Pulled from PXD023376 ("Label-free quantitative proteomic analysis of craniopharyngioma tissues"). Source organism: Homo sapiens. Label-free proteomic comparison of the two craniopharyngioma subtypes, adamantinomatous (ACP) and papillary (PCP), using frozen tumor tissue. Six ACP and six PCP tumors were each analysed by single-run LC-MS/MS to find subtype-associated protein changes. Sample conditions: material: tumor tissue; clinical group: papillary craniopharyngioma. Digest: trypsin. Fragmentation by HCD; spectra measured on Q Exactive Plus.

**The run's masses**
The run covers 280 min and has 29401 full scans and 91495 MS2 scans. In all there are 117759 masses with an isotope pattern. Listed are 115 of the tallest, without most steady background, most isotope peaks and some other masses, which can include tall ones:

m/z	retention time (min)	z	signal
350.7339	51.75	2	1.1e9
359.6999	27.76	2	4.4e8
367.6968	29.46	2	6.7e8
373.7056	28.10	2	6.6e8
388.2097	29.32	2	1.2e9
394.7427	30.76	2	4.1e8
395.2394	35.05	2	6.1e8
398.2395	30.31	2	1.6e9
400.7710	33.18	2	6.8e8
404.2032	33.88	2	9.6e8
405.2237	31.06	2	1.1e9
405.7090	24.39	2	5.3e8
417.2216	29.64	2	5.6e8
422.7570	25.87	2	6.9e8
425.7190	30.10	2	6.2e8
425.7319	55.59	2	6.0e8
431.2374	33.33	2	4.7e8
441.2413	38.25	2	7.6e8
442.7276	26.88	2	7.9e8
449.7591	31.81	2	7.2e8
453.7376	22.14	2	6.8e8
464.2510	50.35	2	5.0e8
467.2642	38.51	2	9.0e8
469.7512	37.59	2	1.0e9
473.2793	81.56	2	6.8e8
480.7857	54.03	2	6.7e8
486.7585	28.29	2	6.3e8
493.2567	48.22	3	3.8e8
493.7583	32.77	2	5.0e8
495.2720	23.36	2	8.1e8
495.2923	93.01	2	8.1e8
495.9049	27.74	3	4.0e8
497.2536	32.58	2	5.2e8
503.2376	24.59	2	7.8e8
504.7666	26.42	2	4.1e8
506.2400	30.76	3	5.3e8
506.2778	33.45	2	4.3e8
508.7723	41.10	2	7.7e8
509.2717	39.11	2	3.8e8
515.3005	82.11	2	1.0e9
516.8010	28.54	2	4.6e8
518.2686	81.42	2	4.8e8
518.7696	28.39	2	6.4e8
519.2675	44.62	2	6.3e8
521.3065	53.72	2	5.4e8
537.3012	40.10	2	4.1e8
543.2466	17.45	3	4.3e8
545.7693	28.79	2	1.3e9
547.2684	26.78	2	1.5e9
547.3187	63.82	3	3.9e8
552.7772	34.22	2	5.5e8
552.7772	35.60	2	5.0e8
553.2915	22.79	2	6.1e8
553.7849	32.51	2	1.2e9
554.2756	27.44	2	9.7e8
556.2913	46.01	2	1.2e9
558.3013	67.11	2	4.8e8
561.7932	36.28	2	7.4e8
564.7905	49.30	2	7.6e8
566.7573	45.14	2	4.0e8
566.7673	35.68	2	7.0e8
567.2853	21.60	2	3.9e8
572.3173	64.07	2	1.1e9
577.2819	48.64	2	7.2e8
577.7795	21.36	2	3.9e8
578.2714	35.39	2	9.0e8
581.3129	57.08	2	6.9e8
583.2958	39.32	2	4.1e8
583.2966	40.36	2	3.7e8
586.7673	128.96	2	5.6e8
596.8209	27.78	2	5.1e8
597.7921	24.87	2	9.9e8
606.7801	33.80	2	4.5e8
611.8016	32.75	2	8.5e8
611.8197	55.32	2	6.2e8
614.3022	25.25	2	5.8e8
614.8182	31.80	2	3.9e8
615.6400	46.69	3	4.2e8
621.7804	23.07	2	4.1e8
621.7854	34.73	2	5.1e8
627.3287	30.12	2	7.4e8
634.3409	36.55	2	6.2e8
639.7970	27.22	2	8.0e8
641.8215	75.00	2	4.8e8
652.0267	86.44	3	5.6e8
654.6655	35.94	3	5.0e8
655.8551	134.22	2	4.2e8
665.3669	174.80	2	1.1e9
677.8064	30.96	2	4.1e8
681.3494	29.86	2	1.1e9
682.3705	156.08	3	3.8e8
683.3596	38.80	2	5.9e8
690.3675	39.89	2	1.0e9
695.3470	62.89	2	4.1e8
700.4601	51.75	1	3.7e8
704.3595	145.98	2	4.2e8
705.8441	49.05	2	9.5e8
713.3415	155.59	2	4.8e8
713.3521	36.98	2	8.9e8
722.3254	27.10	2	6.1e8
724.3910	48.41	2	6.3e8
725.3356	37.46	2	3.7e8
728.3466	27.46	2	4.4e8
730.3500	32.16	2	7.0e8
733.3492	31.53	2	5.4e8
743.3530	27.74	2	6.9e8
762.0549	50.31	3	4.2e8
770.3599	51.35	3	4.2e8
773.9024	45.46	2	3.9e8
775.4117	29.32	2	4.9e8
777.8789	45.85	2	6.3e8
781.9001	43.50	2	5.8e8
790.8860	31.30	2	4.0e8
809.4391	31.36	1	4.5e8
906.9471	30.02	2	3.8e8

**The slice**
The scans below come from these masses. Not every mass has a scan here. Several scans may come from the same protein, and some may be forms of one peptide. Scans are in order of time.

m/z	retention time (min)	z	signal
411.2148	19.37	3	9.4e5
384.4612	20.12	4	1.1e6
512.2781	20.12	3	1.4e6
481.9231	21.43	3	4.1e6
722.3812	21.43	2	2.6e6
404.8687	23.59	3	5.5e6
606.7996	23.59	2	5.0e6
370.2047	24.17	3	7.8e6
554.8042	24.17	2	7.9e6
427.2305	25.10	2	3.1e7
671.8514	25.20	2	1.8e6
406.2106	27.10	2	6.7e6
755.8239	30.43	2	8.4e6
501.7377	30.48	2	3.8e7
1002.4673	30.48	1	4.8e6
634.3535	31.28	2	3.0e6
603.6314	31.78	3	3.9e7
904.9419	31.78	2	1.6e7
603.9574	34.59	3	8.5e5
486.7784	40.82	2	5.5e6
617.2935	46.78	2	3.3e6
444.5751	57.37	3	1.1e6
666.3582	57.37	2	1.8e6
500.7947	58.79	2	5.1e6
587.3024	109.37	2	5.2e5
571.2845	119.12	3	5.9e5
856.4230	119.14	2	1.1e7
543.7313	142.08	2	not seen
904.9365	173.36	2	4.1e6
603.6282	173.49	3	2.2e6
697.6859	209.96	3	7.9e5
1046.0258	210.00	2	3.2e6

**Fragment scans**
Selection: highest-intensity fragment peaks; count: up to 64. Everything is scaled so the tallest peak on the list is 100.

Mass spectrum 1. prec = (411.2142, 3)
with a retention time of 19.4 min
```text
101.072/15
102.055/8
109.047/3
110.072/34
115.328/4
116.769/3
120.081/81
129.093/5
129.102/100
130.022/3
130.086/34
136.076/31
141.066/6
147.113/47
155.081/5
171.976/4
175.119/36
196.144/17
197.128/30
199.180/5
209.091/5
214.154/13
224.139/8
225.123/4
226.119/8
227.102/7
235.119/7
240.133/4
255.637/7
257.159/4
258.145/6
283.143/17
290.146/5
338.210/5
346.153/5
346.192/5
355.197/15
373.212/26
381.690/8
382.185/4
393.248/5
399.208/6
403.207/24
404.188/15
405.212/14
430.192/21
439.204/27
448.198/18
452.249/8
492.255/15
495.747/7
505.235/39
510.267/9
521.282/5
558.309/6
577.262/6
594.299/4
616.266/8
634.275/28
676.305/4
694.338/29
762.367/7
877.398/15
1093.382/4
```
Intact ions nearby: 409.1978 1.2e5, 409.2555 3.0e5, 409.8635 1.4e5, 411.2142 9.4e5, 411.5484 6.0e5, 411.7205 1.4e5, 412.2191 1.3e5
Leading candidate: QLIDKETNDR
ID confidence: 99%
Source protein: Desmoplakin (DSP, P15924)
Peak annotations:
a1 101.072
immonium E 102.055
y1 175.119
a2 214.154
b2-18 224.139
b2-17 225.123
y2 290.146
b3-17 338.210
b6-18(2+) 355.197
y6(2+) 381.690
y3 404.188
parent-18(3+) 405.212
y7-18(2+) 430.192
y7(2+) 439.204
b4-18 452.249
y8(2+) 495.747
y4 505.235
y5-18 616.266
y5 634.275
y6 762.367
y7 877.398

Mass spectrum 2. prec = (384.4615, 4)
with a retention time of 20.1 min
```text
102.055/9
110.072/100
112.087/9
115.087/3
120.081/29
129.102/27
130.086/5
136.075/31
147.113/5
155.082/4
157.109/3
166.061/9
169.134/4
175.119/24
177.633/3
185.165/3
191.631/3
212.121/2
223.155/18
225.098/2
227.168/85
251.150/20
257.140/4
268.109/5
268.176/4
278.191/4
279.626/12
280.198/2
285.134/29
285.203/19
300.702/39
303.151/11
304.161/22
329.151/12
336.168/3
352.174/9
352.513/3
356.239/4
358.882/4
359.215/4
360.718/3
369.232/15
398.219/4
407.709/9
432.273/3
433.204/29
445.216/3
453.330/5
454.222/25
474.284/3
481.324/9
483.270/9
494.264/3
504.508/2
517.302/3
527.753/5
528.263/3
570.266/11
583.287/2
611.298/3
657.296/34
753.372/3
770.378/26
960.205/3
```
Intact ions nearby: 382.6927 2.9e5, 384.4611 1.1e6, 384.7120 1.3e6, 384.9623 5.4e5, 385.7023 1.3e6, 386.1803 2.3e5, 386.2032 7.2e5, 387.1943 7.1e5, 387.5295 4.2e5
Leading candidate: RKPVFHLSHEER
ID confidence: 99%
Source protein: Solute carrier family 53 member 1 (XPR1, Q9UBH6)
Peak annotations:
immonium E 102.055
immonium H 110.072
immonium R-17 112.087
immonium F 120.081
y1-18 157.109
y1 175.119
b3(2+) 191.631
int HL-28 223.155
int SH 225.098
int HL 251.150
int FH-28 257.140
b2-17 268.176
int FH 285.134
b2 285.203
y7(3+) 303.151
y2 304.161
y5(2+) 329.151
y8(3+) 352.174
int FHL 398.219
y3 433.204
y7-18(2+) 445.216
a4 453.330
y7(2+) 454.222
b8-18(2+) 474.284
b4 481.324
y8(2+) 527.753
y4 570.266
y5 657.296
y6 770.378

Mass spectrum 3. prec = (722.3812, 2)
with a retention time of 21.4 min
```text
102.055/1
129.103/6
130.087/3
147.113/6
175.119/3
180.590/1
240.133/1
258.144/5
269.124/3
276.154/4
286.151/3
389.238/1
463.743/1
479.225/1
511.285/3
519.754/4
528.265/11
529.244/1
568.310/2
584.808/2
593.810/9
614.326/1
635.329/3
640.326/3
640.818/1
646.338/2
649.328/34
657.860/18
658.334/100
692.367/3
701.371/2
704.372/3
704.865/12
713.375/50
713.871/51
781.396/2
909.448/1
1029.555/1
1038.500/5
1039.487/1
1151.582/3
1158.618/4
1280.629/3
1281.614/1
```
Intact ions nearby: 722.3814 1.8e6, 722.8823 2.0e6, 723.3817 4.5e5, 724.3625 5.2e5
Leading candidate: ERENLRQEIEK
ID confidence: 99%
Source protein: Desmoplakin (DSP, P15924)
Peak annotations:
a1 102.055
y1-18 129.103
y1-17 130.087
y1 147.113
y2-18 258.144
b2-17 269.124
y2 276.154
b2 286.151
y3 389.238
b7(2+) 463.743
b8-17(2+) 519.754
b8(2+) 528.265
b9(2+) 584.808
b10-18(2+) 640.326
b10-17(2+) 640.818
y5 646.338
b10(2+) 649.328
y10(2+) 657.860
parent-18(2+) 713.375
parent-17(2+) 713.871
b6-17 781.396
b7-17 909.448
y8 1029.555
b8-17 1038.500
b9-17 1151.582
y9 1158.618
b10-17 1280.629

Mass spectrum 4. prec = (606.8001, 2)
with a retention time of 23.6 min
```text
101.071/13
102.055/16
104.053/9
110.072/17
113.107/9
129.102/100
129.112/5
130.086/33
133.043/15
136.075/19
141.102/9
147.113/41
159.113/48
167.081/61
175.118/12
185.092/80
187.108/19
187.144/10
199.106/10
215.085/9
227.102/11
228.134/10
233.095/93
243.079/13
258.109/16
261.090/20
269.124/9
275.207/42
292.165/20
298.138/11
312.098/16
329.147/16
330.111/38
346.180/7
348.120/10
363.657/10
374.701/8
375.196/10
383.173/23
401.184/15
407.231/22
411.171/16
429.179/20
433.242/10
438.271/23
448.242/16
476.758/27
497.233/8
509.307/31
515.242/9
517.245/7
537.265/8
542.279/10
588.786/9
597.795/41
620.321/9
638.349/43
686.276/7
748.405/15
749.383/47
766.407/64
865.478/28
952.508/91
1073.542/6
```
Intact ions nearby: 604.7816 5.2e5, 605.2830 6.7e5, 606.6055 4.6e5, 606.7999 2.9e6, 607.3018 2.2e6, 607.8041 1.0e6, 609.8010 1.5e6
Leading candidate: EMSVQEAYKK
ID confidence: 99%
Source protein: Desmoplakin (DSP, P15924)
Peak annotations:
immonium Q 101.071
a1 102.055
immonium M 104.053
y1-18 129.102
y1-17 130.086
immonium Y 136.075
y1 147.113
int SV-28 159.113
int SV 187.108
int VQ 228.134
a2 233.095
b2-18 243.079
int QE 258.109
b2 261.090
y2 275.207
int YK 292.165
int QEA 329.147
b3-18 330.111
b3 348.120
y6-18(2+) 374.701
y6-17(2+) 375.196
b4-18 429.179
y7(2+) 433.242
y3 438.271
y8(2+) 476.758
y4 509.307
y9(2+) 542.279
parent-18(2+) 597.795
y5 638.349
b6-18 686.276
y6-17 749.383
y6 766.407
y7 865.478
y8 952.508

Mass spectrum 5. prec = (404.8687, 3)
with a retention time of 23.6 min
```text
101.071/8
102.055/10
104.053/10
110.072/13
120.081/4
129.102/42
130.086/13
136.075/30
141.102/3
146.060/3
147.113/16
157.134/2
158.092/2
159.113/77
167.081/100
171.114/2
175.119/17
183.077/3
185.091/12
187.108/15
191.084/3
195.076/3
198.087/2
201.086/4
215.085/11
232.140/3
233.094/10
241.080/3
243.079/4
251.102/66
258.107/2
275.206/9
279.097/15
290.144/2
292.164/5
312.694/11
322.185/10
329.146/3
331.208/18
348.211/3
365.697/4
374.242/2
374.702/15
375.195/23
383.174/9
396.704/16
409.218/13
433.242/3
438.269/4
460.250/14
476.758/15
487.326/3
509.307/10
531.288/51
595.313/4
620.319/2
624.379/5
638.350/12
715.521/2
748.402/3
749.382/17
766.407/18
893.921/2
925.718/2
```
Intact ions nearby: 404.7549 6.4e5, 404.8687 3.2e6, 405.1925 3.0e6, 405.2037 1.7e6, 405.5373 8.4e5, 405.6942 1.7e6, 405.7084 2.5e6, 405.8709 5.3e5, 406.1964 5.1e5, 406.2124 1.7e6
Same neutral mass as scan 4, in a different charge state and at about the same time. Shared peaks include that scan's y1, y2, y3, y4, y5, y6, y7(2+) and y8(2+).
Leading candidate: EMSVQEAYKK
ID confidence: 99%
Source protein: Desmoplakin (DSP, P15924)
Peak annotations:
immonium Q 101.071
a1 102.055
immonium M 104.053
y1-18 129.102
y1-17 130.086
immonium Y 136.075
y1 147.113
a2 233.094
b2-18 243.079
y2 275.206
int QEA 329.146
y6-18(2+) 374.702
y6-17(2+) 375.195
y7(2+) 433.242
y3 438.269
y8(2+) 476.758
y4 509.307
y5 638.350
y6-18 748.402
y6-17 749.382
y6 766.407

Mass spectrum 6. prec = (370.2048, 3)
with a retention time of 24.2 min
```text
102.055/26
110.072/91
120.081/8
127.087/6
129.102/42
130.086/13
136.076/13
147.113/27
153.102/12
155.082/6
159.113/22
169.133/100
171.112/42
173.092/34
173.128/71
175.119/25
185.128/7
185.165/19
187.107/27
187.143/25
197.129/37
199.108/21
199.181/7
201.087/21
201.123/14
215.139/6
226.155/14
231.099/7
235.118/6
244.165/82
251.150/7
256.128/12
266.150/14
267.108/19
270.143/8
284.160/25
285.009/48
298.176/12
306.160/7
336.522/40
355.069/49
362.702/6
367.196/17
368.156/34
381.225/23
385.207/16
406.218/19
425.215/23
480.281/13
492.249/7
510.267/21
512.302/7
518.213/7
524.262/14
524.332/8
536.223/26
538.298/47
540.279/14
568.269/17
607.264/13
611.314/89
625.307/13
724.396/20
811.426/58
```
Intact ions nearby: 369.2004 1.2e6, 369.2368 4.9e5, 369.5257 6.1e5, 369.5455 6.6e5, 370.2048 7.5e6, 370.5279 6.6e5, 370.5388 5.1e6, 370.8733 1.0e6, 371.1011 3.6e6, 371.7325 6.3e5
Leading candidate: TPVSITEHPK
ID confidence: 99%
Source protein: Cytoplasmic dynein 1 heavy chain 1 (DYNC1H1, Q14204)
Peak annotations:
immonium E 102.055
immonium H 110.072
y1-18 129.102
y1-17 130.086
y1 147.113
a2 171.112
b2 199.108
y2-18 226.155
y2 244.165
int PVS-18 266.150
int PVS 284.160
b3 298.176
y5(2+) 306.160
y9(3+) 336.522
y6(2+) 362.702
b4-18 367.196
int TEH 368.156
y3 381.225
b4 385.207
y7(2+) 406.218
b5-18 480.281
y4 510.267
y5 611.314
y6 724.396
y7 811.426

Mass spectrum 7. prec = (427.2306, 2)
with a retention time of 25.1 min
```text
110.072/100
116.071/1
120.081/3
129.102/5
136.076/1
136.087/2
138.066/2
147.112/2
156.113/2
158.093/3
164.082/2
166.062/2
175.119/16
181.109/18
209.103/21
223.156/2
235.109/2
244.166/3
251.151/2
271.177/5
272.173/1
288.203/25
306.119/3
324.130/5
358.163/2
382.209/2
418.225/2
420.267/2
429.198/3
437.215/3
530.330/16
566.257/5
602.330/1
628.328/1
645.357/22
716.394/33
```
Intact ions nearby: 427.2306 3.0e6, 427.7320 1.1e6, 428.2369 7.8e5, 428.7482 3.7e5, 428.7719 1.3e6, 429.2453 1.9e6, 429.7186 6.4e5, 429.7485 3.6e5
Leading candidate: HADLEIR
ID confidence: 99%
Source protein: Major vault protein (MVP, Q14764)
Peak annotations:
immonium H 110.072
y1-17 158.093
y1 175.119
a2 181.109
b2 209.103
y2-17 271.177
y2 288.203
b3-18 306.119
b3 324.130
int DLE 358.163
parent-18(2+) 418.225
int ADLE 429.198
b4 437.215
y4 530.330
b5 566.257
y5-17 628.328
y5 645.357
y6 716.394

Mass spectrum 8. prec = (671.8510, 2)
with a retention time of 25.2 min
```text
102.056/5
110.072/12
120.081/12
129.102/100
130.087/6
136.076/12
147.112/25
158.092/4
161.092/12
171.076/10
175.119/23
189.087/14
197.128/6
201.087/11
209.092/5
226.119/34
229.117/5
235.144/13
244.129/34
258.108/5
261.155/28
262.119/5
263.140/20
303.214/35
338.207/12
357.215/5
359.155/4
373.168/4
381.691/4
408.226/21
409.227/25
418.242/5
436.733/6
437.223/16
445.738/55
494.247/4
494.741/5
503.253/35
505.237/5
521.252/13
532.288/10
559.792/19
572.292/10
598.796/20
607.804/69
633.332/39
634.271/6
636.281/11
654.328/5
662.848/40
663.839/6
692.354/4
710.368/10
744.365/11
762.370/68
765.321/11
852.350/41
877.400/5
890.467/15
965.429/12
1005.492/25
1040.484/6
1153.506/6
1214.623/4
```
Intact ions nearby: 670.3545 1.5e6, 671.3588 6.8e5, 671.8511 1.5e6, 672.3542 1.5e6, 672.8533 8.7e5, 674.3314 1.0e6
Leading candidate: (-17.03)-QLIDKETNDRK
ID confidence: 99%
Source protein: Desmoplakin (DSP, P15924)
Peak annotations:
immonium E 102.056
y1-18 129.102
y1-17 130.087
y1 147.112
a2 197.128
int ID 229.117
int DK 244.129
y2 303.214
b3 338.207
int IDK 357.215
int DKE 373.168
y6(2+) 381.691
y3 418.242
y7-18(2+) 436.733
y7-17(2+) 437.223
y7(2+) 445.738
y8-18(2+) 494.247
y8-17(2+) 494.741
y8(2+) 503.253
y4 532.288
y9(2+) 559.792
b10(2+) 598.796
y5 633.332
parent-18(2+) 662.848
b6-18 692.354
b6 710.368
y6-18 744.365
y6 762.370
y7 890.467
y8 1005.492
b9 1040.484
y10-17 1214.623

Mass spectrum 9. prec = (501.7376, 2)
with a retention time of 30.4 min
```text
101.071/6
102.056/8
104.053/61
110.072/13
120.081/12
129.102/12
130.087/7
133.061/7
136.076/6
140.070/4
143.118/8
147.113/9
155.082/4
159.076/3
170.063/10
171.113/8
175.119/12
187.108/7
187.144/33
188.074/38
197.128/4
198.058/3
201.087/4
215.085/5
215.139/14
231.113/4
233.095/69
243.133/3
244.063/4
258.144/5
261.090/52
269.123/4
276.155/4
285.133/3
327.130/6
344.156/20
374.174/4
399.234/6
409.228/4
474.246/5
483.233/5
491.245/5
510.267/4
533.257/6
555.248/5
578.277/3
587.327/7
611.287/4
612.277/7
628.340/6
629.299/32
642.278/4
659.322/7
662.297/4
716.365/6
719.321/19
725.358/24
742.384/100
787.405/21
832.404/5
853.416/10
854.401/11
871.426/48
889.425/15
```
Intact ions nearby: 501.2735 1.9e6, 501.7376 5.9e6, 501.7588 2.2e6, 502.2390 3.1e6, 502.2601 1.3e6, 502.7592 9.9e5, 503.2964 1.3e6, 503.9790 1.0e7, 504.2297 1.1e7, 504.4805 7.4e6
Leading candidate: MELERPGGN
ID confidence: 99%
Source protein: Fibrinogen alpha chain (FGA, P02671)
Peak annotations:
immonium E 102.056
immonium M 104.053
y1 133.061
int PG 155.082
int EL-28 215.139
a2 233.095
int EL 243.133
b2 261.090
y4-17 327.130
y4 344.156
b3 374.174
int LER 399.234
y5-17 483.233
y6-18 611.287
y6-17 612.277
y6 629.299
b5 659.322
y7-17 725.358
y7 742.384
y8-18 853.416
y8-17 854.401
y8 871.426

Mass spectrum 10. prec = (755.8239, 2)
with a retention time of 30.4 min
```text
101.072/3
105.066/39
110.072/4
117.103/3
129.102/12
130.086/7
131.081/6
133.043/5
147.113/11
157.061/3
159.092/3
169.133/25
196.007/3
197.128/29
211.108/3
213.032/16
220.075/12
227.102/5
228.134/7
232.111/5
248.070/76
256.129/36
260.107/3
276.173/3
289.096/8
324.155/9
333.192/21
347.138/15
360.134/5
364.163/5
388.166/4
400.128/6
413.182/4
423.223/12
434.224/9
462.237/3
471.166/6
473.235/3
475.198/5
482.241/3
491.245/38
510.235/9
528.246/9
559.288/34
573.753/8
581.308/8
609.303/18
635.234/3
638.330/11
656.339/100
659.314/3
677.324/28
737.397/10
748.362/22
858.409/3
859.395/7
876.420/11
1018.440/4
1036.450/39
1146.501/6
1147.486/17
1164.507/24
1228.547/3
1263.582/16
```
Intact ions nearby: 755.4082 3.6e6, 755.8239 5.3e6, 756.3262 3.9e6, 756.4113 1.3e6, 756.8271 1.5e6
Leading candidate: SC(+57.02)VQC(+57.02)QAWGTGEK
ID confidence: 99%
Source protein: Integrin beta-4 (ITGB4, P16144)
Peak annotations:
immonium Q 101.072
y1-18 129.102
y1-17 130.086
immonium C(cam) 133.043
y1 147.113
immonium W 159.092
a2 220.075
int VQ 228.134
int C(+57.02)V-28 232.111
b2 248.070
int C(+57.02)V 260.107
int QC(+57.02) 289.096
b3 347.138
int C(+57.02)QA 360.134
int C(+57.02)VQ 388.166
y4 434.224
y5-18 473.235
b4 475.198
y5 491.245
y10-18(2+) 573.753
y6-18 659.314
y6 677.324
y7 748.362
y8-18 858.409
y8-17 859.395
y8 876.420
y9-18 1018.440
y9 1036.450
y10-18 1146.501
y10-17 1147.486
y10 1164.507
y11 1263.582

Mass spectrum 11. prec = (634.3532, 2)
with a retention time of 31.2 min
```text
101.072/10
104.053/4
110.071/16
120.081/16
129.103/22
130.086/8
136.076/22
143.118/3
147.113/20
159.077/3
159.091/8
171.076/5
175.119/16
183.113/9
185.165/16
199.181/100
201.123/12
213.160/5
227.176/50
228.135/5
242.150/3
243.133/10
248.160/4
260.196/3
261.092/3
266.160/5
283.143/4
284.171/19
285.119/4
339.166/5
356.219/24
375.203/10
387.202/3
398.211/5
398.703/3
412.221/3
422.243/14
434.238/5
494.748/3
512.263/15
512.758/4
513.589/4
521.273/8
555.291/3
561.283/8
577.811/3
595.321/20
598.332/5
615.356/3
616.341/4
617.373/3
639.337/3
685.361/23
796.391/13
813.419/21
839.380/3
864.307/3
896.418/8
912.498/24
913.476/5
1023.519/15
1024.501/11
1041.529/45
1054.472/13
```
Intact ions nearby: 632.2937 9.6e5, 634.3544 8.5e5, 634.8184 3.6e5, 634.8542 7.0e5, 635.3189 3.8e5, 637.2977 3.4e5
Leading candidate: LIEVQSNSLHK
ID confidence: 99%
Source protein: Endoplasmic reticulum metallopeptidase 1 (ERMP1, Q7Z2K6)
Peak annotations:
immonium Q 101.072
immonium H 110.071
y1-18 129.103
y1-17 130.086
y1 147.113
int SL-18 183.113
a2 199.181
int SL 201.123
b2 227.176
int VQ 228.135
int IE 243.133
y2-18 266.160
y2 284.171
b3 356.219
y7-18(2+) 398.211
y7-17(2+) 398.703
y9-18(2+) 512.263
y9-17(2+) 512.758
y9(2+) 521.273
y10(2+) 577.811
y5 598.332
y6 685.361
y7-17 796.391
y7 813.419
y8 912.498
y9-18 1023.519
y9-17 1024.501
y9 1041.529

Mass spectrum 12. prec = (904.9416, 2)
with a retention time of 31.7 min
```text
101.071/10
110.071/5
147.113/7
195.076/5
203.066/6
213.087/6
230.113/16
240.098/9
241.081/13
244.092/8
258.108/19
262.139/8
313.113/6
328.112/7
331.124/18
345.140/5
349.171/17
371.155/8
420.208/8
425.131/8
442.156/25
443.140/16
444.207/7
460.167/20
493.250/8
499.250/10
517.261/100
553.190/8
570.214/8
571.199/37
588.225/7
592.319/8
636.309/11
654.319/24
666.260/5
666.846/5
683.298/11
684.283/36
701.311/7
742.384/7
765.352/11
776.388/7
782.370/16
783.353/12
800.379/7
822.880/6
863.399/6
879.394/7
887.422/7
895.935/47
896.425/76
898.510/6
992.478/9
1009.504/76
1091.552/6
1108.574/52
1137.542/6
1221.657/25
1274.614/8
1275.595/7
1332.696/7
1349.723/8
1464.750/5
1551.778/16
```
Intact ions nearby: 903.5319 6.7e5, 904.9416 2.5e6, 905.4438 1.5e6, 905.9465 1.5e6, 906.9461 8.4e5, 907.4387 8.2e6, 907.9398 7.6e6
Leading candidate: QESDQLVLNQHPASDK
ID confidence: 99%
Source protein: Desmoplakin (DSP, P15924)
Peak annotations:
a1 101.071
immonium H 110.071
y1 147.113
int SD 203.066
a2 230.113
b2-18 240.098
b2-17 241.081
int DQ 244.092
b2 258.108
y2 262.139
int SDQ-18 313.113
b3-17 328.112
int SDQ 331.124
b3 345.140
y3 349.171
int PASD 371.155
y4 420.208
b4-18 442.156
b4-17 443.140
int SDQL 444.207
b4 460.167
int LNQH 493.250
y5-18 499.250
y5 517.261
b5-18 570.214
b5-17 571.199
b5 588.225
y6-18 636.309
y6 654.319
y12-17(2+) 666.846
b6-18 683.298
b6-17 684.283
b6 701.311
y7-17 765.352
y14(2+) 776.388
b7-17 783.353
b7 800.379
b15-18(2+) 822.880
y8-17 879.394
parent-18(2+) 895.935
y8 896.425
y9-17 992.478
y9 1009.504
y10-17 1091.552
y10 1108.574
b10-18 1137.542
y11 1221.657
b11-18 1274.614
b11-17 1275.595
y12-17 1332.696
y12 1349.723
y13 1464.750
y14 1551.778

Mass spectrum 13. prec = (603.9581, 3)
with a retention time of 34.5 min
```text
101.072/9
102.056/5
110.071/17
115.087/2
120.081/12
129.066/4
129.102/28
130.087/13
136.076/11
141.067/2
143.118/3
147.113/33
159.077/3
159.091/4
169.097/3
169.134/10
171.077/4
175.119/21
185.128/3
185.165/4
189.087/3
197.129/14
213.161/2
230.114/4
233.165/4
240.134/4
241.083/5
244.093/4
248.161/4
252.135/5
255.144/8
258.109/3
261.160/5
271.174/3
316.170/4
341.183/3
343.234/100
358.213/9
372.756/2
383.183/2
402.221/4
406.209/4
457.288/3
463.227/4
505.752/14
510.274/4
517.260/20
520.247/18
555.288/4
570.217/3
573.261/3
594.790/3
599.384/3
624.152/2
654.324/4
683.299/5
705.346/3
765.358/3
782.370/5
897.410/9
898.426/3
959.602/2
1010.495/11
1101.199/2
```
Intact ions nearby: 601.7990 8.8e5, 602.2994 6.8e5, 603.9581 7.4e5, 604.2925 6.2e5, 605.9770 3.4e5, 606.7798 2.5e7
Against scan 12, the neutral mass is about 0.98 Da heavier. The peaks in common include that scan's b2, y1, y5 and y6. Shifted by that mass: that scan's y8 to 897.410, y9 to 1010.495.
Leading candidate: QESDQLVLN(+0.98)QHPASDK
ID confidence: 70%
Could also be: QESDQLVLNQ(+0.98)HPASDK, 30%
Too few site-determining ions to place the modification firmly.
Source protein: Desmoplakin (DSP, P15924)
Peak annotations (top candidate):
a1 101.072
immonium E 102.056
immonium H 110.071
y1-18 129.102
y1-17 130.087
y1 147.113
a2 230.114
b2-17 241.083
b2 258.109
y7-17(2+) 383.183
y9(2+) 505.752
y5 517.260
y10(2+) 555.288
b5-18 570.217
y6 654.324
b6-18 683.299
y7-17 765.358
y8 897.410
y9 1010.495

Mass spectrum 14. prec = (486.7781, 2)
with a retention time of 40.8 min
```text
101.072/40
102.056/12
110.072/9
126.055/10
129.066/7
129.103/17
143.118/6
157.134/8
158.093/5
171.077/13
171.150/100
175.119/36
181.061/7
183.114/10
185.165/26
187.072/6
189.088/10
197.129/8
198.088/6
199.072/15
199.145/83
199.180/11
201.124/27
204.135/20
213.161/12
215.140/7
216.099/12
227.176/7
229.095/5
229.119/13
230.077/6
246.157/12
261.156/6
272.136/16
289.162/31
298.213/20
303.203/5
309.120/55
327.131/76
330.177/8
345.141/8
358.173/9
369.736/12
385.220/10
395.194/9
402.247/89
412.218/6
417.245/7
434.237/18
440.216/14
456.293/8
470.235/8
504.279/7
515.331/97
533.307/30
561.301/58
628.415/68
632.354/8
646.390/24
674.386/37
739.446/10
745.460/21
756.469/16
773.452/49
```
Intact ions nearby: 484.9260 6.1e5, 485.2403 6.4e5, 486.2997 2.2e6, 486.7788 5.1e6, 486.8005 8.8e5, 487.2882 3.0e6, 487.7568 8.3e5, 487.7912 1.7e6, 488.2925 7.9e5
Leading candidate: ESQLLLNR
ID confidence: 99%
Source protein: Laminin subunit alpha-3 (LAMA3, Q16787)
Peak annotations:
immonium Q 101.072
a1 102.056
y1-17 158.093
y1 175.119
a2 189.088
b2-18 199.072
y2-17 272.136
y2 289.162
b3-18 327.131
b3 345.141
y3-17 385.220
y3 402.247
b4-18 440.216
y4 515.331
y5 628.415
y6-17 739.446
y6 756.469
Probably co-isolated: VVVLGSGGVGK, charge 2, m/z 486.30; its peaks: b2 199.145, y2 204.135, b3 298.213, y3 303.203, y5 417.245, y6 504.279, y7 561.301, y8 674.386, y9 773.452

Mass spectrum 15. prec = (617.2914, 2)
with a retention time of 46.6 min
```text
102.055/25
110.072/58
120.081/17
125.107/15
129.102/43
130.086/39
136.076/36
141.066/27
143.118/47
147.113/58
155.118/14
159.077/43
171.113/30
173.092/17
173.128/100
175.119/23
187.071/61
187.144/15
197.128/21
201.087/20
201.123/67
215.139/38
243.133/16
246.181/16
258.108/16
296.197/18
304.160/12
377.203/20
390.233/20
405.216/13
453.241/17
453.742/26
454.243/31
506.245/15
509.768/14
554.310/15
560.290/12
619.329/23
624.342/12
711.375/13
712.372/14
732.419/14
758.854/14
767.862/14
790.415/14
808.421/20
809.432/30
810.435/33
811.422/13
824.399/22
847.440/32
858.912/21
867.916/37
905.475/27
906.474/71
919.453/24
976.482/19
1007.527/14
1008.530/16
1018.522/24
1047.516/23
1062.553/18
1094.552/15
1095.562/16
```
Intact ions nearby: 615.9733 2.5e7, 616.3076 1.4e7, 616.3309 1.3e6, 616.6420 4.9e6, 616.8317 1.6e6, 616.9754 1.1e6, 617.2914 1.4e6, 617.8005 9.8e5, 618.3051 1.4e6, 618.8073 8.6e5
Leading candidate: GEAEDILETEK
ID confidence: 90%
Source protein: Plasminogen receptor (KT) (PLGRKT, Q9HBL7)
Peak annotations:
immonium E 102.055
y1-18 129.102
y1-17 130.086
y1 147.113
a2 159.077
b2 187.071
b3 258.108
y3 377.203
y4 506.245
y5 619.329
y6 732.419
y7 847.440
y8 976.482
y9 1047.516

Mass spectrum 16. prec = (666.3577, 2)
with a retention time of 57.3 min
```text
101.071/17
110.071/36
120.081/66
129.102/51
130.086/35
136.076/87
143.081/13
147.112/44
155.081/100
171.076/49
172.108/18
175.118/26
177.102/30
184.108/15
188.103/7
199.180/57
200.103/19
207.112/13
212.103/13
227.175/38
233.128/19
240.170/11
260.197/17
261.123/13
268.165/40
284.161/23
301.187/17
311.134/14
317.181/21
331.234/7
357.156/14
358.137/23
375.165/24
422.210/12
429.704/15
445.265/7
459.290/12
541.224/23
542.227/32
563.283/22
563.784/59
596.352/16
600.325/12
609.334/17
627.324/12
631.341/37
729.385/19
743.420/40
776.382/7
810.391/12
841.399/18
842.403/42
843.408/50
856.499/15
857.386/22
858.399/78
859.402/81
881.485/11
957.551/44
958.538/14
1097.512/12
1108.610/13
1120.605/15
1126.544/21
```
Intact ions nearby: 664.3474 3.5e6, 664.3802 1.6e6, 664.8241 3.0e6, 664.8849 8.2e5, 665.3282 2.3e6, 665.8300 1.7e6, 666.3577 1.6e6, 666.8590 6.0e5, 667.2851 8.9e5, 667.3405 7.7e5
Leading candidate: NPYTIFHQALK
ID confidence: 99%
Source protein: Small ribosomal subunit protein uS7m (MRPS7, Q9Y2R9)
Peak annotations:
immonium Q 101.071
immonium H 110.071
immonium F 120.081
y1-18 129.102
y1-17 130.086
immonium Y 136.076
y1 147.112
a2 184.108
b2 212.103
y2 260.197
y3 331.234
b3-18 357.156
b3-17 358.137
b3 375.165
y4 459.290
y5 596.352
y10-18(2+) 600.325
y10(2+) 609.334
y6 743.420
y7 856.499
y8 957.551
y9 1120.605

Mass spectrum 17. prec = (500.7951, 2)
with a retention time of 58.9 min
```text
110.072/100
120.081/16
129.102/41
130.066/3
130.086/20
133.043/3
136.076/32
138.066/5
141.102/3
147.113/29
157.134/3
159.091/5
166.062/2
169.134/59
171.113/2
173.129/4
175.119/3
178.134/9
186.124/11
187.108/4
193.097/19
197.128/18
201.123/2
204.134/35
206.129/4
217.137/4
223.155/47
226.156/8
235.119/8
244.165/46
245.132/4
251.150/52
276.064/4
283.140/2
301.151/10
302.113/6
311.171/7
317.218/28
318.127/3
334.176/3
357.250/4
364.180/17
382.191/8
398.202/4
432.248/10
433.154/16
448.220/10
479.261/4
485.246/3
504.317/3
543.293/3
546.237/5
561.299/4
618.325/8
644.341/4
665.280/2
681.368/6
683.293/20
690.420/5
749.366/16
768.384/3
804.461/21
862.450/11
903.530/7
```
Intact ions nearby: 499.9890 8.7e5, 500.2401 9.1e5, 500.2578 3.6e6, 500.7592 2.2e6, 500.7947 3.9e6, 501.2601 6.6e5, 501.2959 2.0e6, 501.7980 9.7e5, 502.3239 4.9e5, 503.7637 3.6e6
Leading candidate: PVNSVFLPK
ID confidence: 99%
Source protein: Desmoplakin (DSP, P15924)
Peak annotations:
immonium F 120.081
y1-18 129.102
y1-17 130.086
y1 147.113
a2 169.134
b2 197.128
y2-18 226.156
y2 244.165
int VNS-18 283.140
int VNS 301.151
b3 311.171
int SVF 334.176
y3 357.250
b4 398.202
int NSVF 448.220
b5-18 479.261
y4 504.317
b6 644.341
y6 690.420
y7 804.461
y8 903.530

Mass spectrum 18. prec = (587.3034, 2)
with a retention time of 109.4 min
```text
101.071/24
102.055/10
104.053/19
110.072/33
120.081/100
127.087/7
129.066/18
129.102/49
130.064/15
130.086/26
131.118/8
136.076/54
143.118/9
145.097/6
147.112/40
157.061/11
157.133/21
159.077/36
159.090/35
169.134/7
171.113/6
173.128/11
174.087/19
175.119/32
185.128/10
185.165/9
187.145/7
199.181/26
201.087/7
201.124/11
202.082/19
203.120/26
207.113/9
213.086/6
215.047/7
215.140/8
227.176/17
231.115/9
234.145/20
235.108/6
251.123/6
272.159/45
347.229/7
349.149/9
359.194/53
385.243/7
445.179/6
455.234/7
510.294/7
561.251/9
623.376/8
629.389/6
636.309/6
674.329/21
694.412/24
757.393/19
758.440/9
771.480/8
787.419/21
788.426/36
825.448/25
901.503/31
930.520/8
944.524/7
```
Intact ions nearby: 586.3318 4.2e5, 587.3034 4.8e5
Leading candidate: NSFMALYLSK
ID confidence: 99%
Source protein: Laminin subunit alpha-3 (LAMA3, Q16787)
Peak annotations:
immonium M 104.053
immonium F 120.081
y1-18 129.102
y1-17 130.086
immonium Y 136.076
y1 147.112
a2 174.087
b2 202.082
y2 234.145
y3 347.229
b3 349.149
y4 510.294
y5 623.376
y6 694.412
y7 825.448
Probably co-isolated: TGLLLLSDPDK, charge 2, m/z 586.33; its peaks: b2 159.077, b3 272.159, y3 359.194, b4 385.243, y5 561.251, y7 787.419

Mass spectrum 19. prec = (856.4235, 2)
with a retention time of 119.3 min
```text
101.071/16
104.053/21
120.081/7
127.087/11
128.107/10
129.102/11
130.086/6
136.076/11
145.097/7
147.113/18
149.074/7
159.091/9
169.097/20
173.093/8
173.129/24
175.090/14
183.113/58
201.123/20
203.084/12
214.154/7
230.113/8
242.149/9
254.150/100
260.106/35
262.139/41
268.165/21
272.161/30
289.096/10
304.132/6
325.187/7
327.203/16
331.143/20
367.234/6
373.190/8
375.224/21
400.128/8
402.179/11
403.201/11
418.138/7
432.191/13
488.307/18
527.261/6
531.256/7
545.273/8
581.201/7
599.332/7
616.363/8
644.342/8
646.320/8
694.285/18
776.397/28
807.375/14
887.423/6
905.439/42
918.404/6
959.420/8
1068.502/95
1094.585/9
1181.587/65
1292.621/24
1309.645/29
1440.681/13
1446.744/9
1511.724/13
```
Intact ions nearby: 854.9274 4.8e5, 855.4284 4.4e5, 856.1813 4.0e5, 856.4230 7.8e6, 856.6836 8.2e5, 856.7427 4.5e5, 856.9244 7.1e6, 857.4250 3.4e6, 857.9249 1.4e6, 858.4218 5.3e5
Leading candidate: VTAMQLYEC(+57.02)QLIDK
ID confidence: 99%
Source protein: Desmoplakin (DSP, P15924)
Peak annotations:
immonium Q 101.071
immonium M 104.053
y1-18 129.102
y1-17 130.086
immonium Y 136.076
int TA-28 145.097
y1 147.113
int TA 173.093
a2 173.129
int AM-28 175.090
b2-18 183.113
b2 201.123
int AM 203.084
int QL-28 214.154
int QL 242.149
b3-18 254.150
int MQ 260.106
y2 262.139
b3 272.161
int C(+57.02)Q 289.096
int TAM 304.132
int AMQ 331.143
int MQL 373.190
y3 375.224
int EC(+57.02)Q-18 400.128
int C(+57.02)QL 402.179
b4 403.201
int EC(+57.02)Q 418.138
int TAMQ 432.191
y4 488.307
b5 531.256
int YEC(+57.02)Q 581.201
y5 616.363
b6 644.342
y10-18(2+) 646.320
y6 776.397
y7-18 887.423
y7 905.439
y8 1068.502
y9 1181.587
y10-17 1292.621
y10 1309.645
y11 1440.681
y12 1511.724

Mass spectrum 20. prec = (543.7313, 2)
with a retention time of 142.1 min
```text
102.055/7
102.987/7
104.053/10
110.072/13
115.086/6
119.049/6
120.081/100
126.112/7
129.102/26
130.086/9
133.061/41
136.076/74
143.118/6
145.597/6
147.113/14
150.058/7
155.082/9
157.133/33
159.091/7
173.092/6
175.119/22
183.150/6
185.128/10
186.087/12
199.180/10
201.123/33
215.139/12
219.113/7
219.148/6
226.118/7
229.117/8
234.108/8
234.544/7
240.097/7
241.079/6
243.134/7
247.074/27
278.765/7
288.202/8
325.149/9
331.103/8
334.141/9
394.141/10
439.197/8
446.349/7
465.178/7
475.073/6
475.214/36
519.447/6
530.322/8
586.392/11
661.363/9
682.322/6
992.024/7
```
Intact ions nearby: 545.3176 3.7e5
Leading candidate: MDFAFPGSTN
ID confidence: 99%
Source protein: Integrin beta-4 (ITGB4, P16144)
Peak annotations:
immonium M 104.053
immonium F 120.081
y1 133.061
y2 234.108
b2 247.074
int DFA 334.141
b3 394.141
b4 465.178
y5 475.214

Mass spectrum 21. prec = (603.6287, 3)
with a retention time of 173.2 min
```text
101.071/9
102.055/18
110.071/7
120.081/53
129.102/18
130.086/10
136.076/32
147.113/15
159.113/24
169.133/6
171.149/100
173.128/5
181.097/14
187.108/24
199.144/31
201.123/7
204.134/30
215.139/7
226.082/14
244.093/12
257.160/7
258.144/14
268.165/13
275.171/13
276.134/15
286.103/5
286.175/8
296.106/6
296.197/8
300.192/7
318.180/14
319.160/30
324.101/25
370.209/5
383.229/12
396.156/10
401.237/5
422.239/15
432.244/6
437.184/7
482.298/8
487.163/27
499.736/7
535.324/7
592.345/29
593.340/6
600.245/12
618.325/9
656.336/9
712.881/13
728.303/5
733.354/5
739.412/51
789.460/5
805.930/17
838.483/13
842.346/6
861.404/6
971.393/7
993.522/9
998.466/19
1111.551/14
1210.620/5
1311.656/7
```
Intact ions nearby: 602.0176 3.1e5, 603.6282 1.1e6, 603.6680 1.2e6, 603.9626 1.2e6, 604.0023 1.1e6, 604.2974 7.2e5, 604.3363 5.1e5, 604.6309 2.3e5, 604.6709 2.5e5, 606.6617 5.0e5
Leading candidate: YC(+57.02)YLQNEVFGLFQK
ID confidence: 99%
Source protein: Desmoplakin (DSP, P15924)
Peak annotations:
immonium Q 101.071
immonium E 102.055
immonium F 120.081
y1-18 129.102
y1-17 130.086
immonium Y 136.076
y1 147.113
y2-18 257.160
y2-17 258.144
y4(2+) 268.165
y2 275.171
a2 296.106
int FGL 318.180
b2 324.101
y6(2+) 370.209
y3 422.239
int C(+57.02)YL 437.184
b3 487.163
y4 535.324
y5 592.345
b4 600.245
b5 728.303
y6 739.412
y7 838.483
b6 842.346
b7 971.393

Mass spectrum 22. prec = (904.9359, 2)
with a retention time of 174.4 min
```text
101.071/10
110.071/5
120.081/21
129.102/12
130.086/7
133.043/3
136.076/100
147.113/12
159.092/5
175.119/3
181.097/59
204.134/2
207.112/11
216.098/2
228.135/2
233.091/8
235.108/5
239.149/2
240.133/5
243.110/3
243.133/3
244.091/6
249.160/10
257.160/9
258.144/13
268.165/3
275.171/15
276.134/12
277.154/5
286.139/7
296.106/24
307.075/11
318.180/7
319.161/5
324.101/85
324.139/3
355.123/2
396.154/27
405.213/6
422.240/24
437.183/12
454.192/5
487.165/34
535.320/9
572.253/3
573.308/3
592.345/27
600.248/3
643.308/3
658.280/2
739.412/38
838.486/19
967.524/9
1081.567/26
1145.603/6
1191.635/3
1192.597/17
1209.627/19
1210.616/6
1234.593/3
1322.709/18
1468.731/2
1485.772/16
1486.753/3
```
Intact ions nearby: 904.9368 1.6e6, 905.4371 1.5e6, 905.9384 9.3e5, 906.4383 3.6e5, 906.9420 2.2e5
Same neutral mass as scan 21, in a different charge state. Recurring here: scan 21's b4, y1, y2, y3, y4, y5, y6 and y7.
Leading candidate: YC(+57.02)YLQNEVFGLFQK
ID confidence: 99%
Source protein: Desmoplakin (DSP, P15924)
Peak annotations:
immonium Q 101.071
immonium F 120.081
y1-18 129.102
y1-17 130.086
immonium C(cam) 133.043
immonium Y 136.076
y1 147.113
int NE-28 216.098
int QN 243.110
int NE 244.091
int YL-28 249.160
y2-18 257.160
y2-17 258.144
y2 275.171
int FQ 276.134
int YL 277.154
a2 296.106
int FGL 318.180
b2 324.101
y3-17 405.213
y3 422.240
int C(+57.02)YL 437.183
b3 487.165
y4 535.320
a4 572.253
y5 592.345
b4 600.248
y6 739.412
y7 838.486
y8 967.524
y9 1081.567
y10-17 1192.597
y10 1209.627
y11 1322.709
y12 1485.772

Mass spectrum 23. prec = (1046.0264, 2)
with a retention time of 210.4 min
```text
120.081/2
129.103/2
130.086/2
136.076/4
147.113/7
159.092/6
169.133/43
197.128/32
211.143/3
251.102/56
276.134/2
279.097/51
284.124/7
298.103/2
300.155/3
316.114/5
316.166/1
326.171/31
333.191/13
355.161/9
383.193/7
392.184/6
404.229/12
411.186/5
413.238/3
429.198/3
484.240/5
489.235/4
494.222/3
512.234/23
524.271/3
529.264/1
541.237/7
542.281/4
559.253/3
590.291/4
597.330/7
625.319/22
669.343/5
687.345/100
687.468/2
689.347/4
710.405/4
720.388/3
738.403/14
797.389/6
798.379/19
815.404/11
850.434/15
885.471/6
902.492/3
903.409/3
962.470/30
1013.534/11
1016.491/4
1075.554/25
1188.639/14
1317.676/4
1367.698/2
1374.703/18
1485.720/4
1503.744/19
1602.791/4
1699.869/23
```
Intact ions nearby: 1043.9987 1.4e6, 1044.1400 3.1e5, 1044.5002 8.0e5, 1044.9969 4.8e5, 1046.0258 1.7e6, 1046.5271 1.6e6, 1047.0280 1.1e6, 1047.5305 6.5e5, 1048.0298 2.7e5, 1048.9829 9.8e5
Leading candidate: DYIPVEGELLFQPGEAWK
ID confidence: 99%
Source protein: Integrin beta-4 (ITGB4, P16144)
Peak annotations:
immonium F 120.081
y1-18 129.103
y1-17 130.086
immonium Y 136.076
y1 147.113
immonium W 159.092
int PV-28 169.133
int PV 197.128
int IP 211.143
a2 251.102
int FQ 276.134
b2 279.097
int PGE 284.124
int EGE-18 298.103
int GEL 300.155
int EGE 316.114
y2-17 316.166
int PVE 326.171
y2 333.191
int PGEA 355.161
int PVEG 383.193
b3 392.184
y3 404.229
int GELL 413.238
int EGEL 429.198
b4 489.235
int PVEGE 512.234
int PGEAW 541.237
y5 590.291
int PVEGEL 625.319
y6 687.345
y7-18 797.389
y7-17 798.379
y7 815.404
y15(2+) 850.434
b8 903.409
y8 962.470
b9 1016.491
y9 1075.554
y10 1188.639
y11 1317.676
y12 1374.703
y13 1503.744
y15 1699.869

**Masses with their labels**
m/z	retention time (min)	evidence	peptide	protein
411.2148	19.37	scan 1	QLIDKETNDR	DSP
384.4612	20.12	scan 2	RKPVFHLSHEER	XPR1
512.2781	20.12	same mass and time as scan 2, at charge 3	RKPVFHLSHEER	XPR1
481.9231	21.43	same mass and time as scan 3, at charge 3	ERENLRQEIEK	DSP
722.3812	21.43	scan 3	ERENLRQEIEK	DSP
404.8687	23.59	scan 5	EMSVQEAYKK	DSP
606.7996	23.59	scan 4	EMSVQEAYKK	DSP
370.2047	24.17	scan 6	TPVSITEHPK	DYNC1H1
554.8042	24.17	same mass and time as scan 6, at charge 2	TPVSITEHPK	DYNC1H1
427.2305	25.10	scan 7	HADLEIR	MVP
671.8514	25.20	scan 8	(-17.03)-QLIDKETNDRK	DSP
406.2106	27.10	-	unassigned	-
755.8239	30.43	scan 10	SC(+57.02)VQC(+57.02)QAWGTGEK	ITGB4
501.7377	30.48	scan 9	MELERPGGN	FGA
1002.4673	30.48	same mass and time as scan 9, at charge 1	MELERPGGN	FGA
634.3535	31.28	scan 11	LIEVQSNSLHK	ERMP1
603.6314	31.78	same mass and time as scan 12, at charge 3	QESDQLVLNQHPASDK	DSP
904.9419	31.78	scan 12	QESDQLVLNQHPASDK	DSP
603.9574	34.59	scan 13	QESDQLVLN(+0.98)QHPASDK (site uncertain)	DSP
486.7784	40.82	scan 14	ESQLLLNR	LAMA3
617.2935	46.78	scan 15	GEAEDILETEK	PLGRKT
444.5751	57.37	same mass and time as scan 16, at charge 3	NPYTIFHQALK	MRPS7
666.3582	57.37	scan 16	NPYTIFHQALK	MRPS7
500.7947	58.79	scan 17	PVNSVFLPK	DSP
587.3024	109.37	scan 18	NSFMALYLSK	LAMA3
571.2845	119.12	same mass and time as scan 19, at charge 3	VTAMQLYEC(+57.02)QLIDK	DSP
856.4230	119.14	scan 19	VTAMQLYEC(+57.02)QLIDK	DSP
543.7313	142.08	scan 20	MDFAFPGSTN	ITGB4
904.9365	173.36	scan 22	YC(+57.02)YLQNEVFGLFQK	DSP
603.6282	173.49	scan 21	YC(+57.02)YLQNEVFGLFQK	DSP
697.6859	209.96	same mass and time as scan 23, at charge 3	DYIPVEGELLFQPGEAWK	ITGB4
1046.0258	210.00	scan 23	DYIPVEGELLFQPGEAWK	ITGB4

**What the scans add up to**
- Scans 1, 3, 4, 5, 8, 12, 13, 17, 19, 21 and 22: 8 peptides of Desmoplakin (DSP, P15924). These scans cover residues 331-346, 739-752, 1488-1498, 1776-1786, 1975-1988, 2137-2145 and 2476-2485 of its 2871 residues.
- Scans 10, 20 and 23: 3 peptides of Integrin beta-4 (ITGB4, P16144). These scans cover residues 631-643, 1038-1055 and 1447-1456 of its 1822 residues.
- Scans 14 and 18: 2 peptides of Laminin subunit alpha-3 (LAMA3, Q16787). These scans cover residues 1998-2005 and 3032-3041 of its 3333 residues.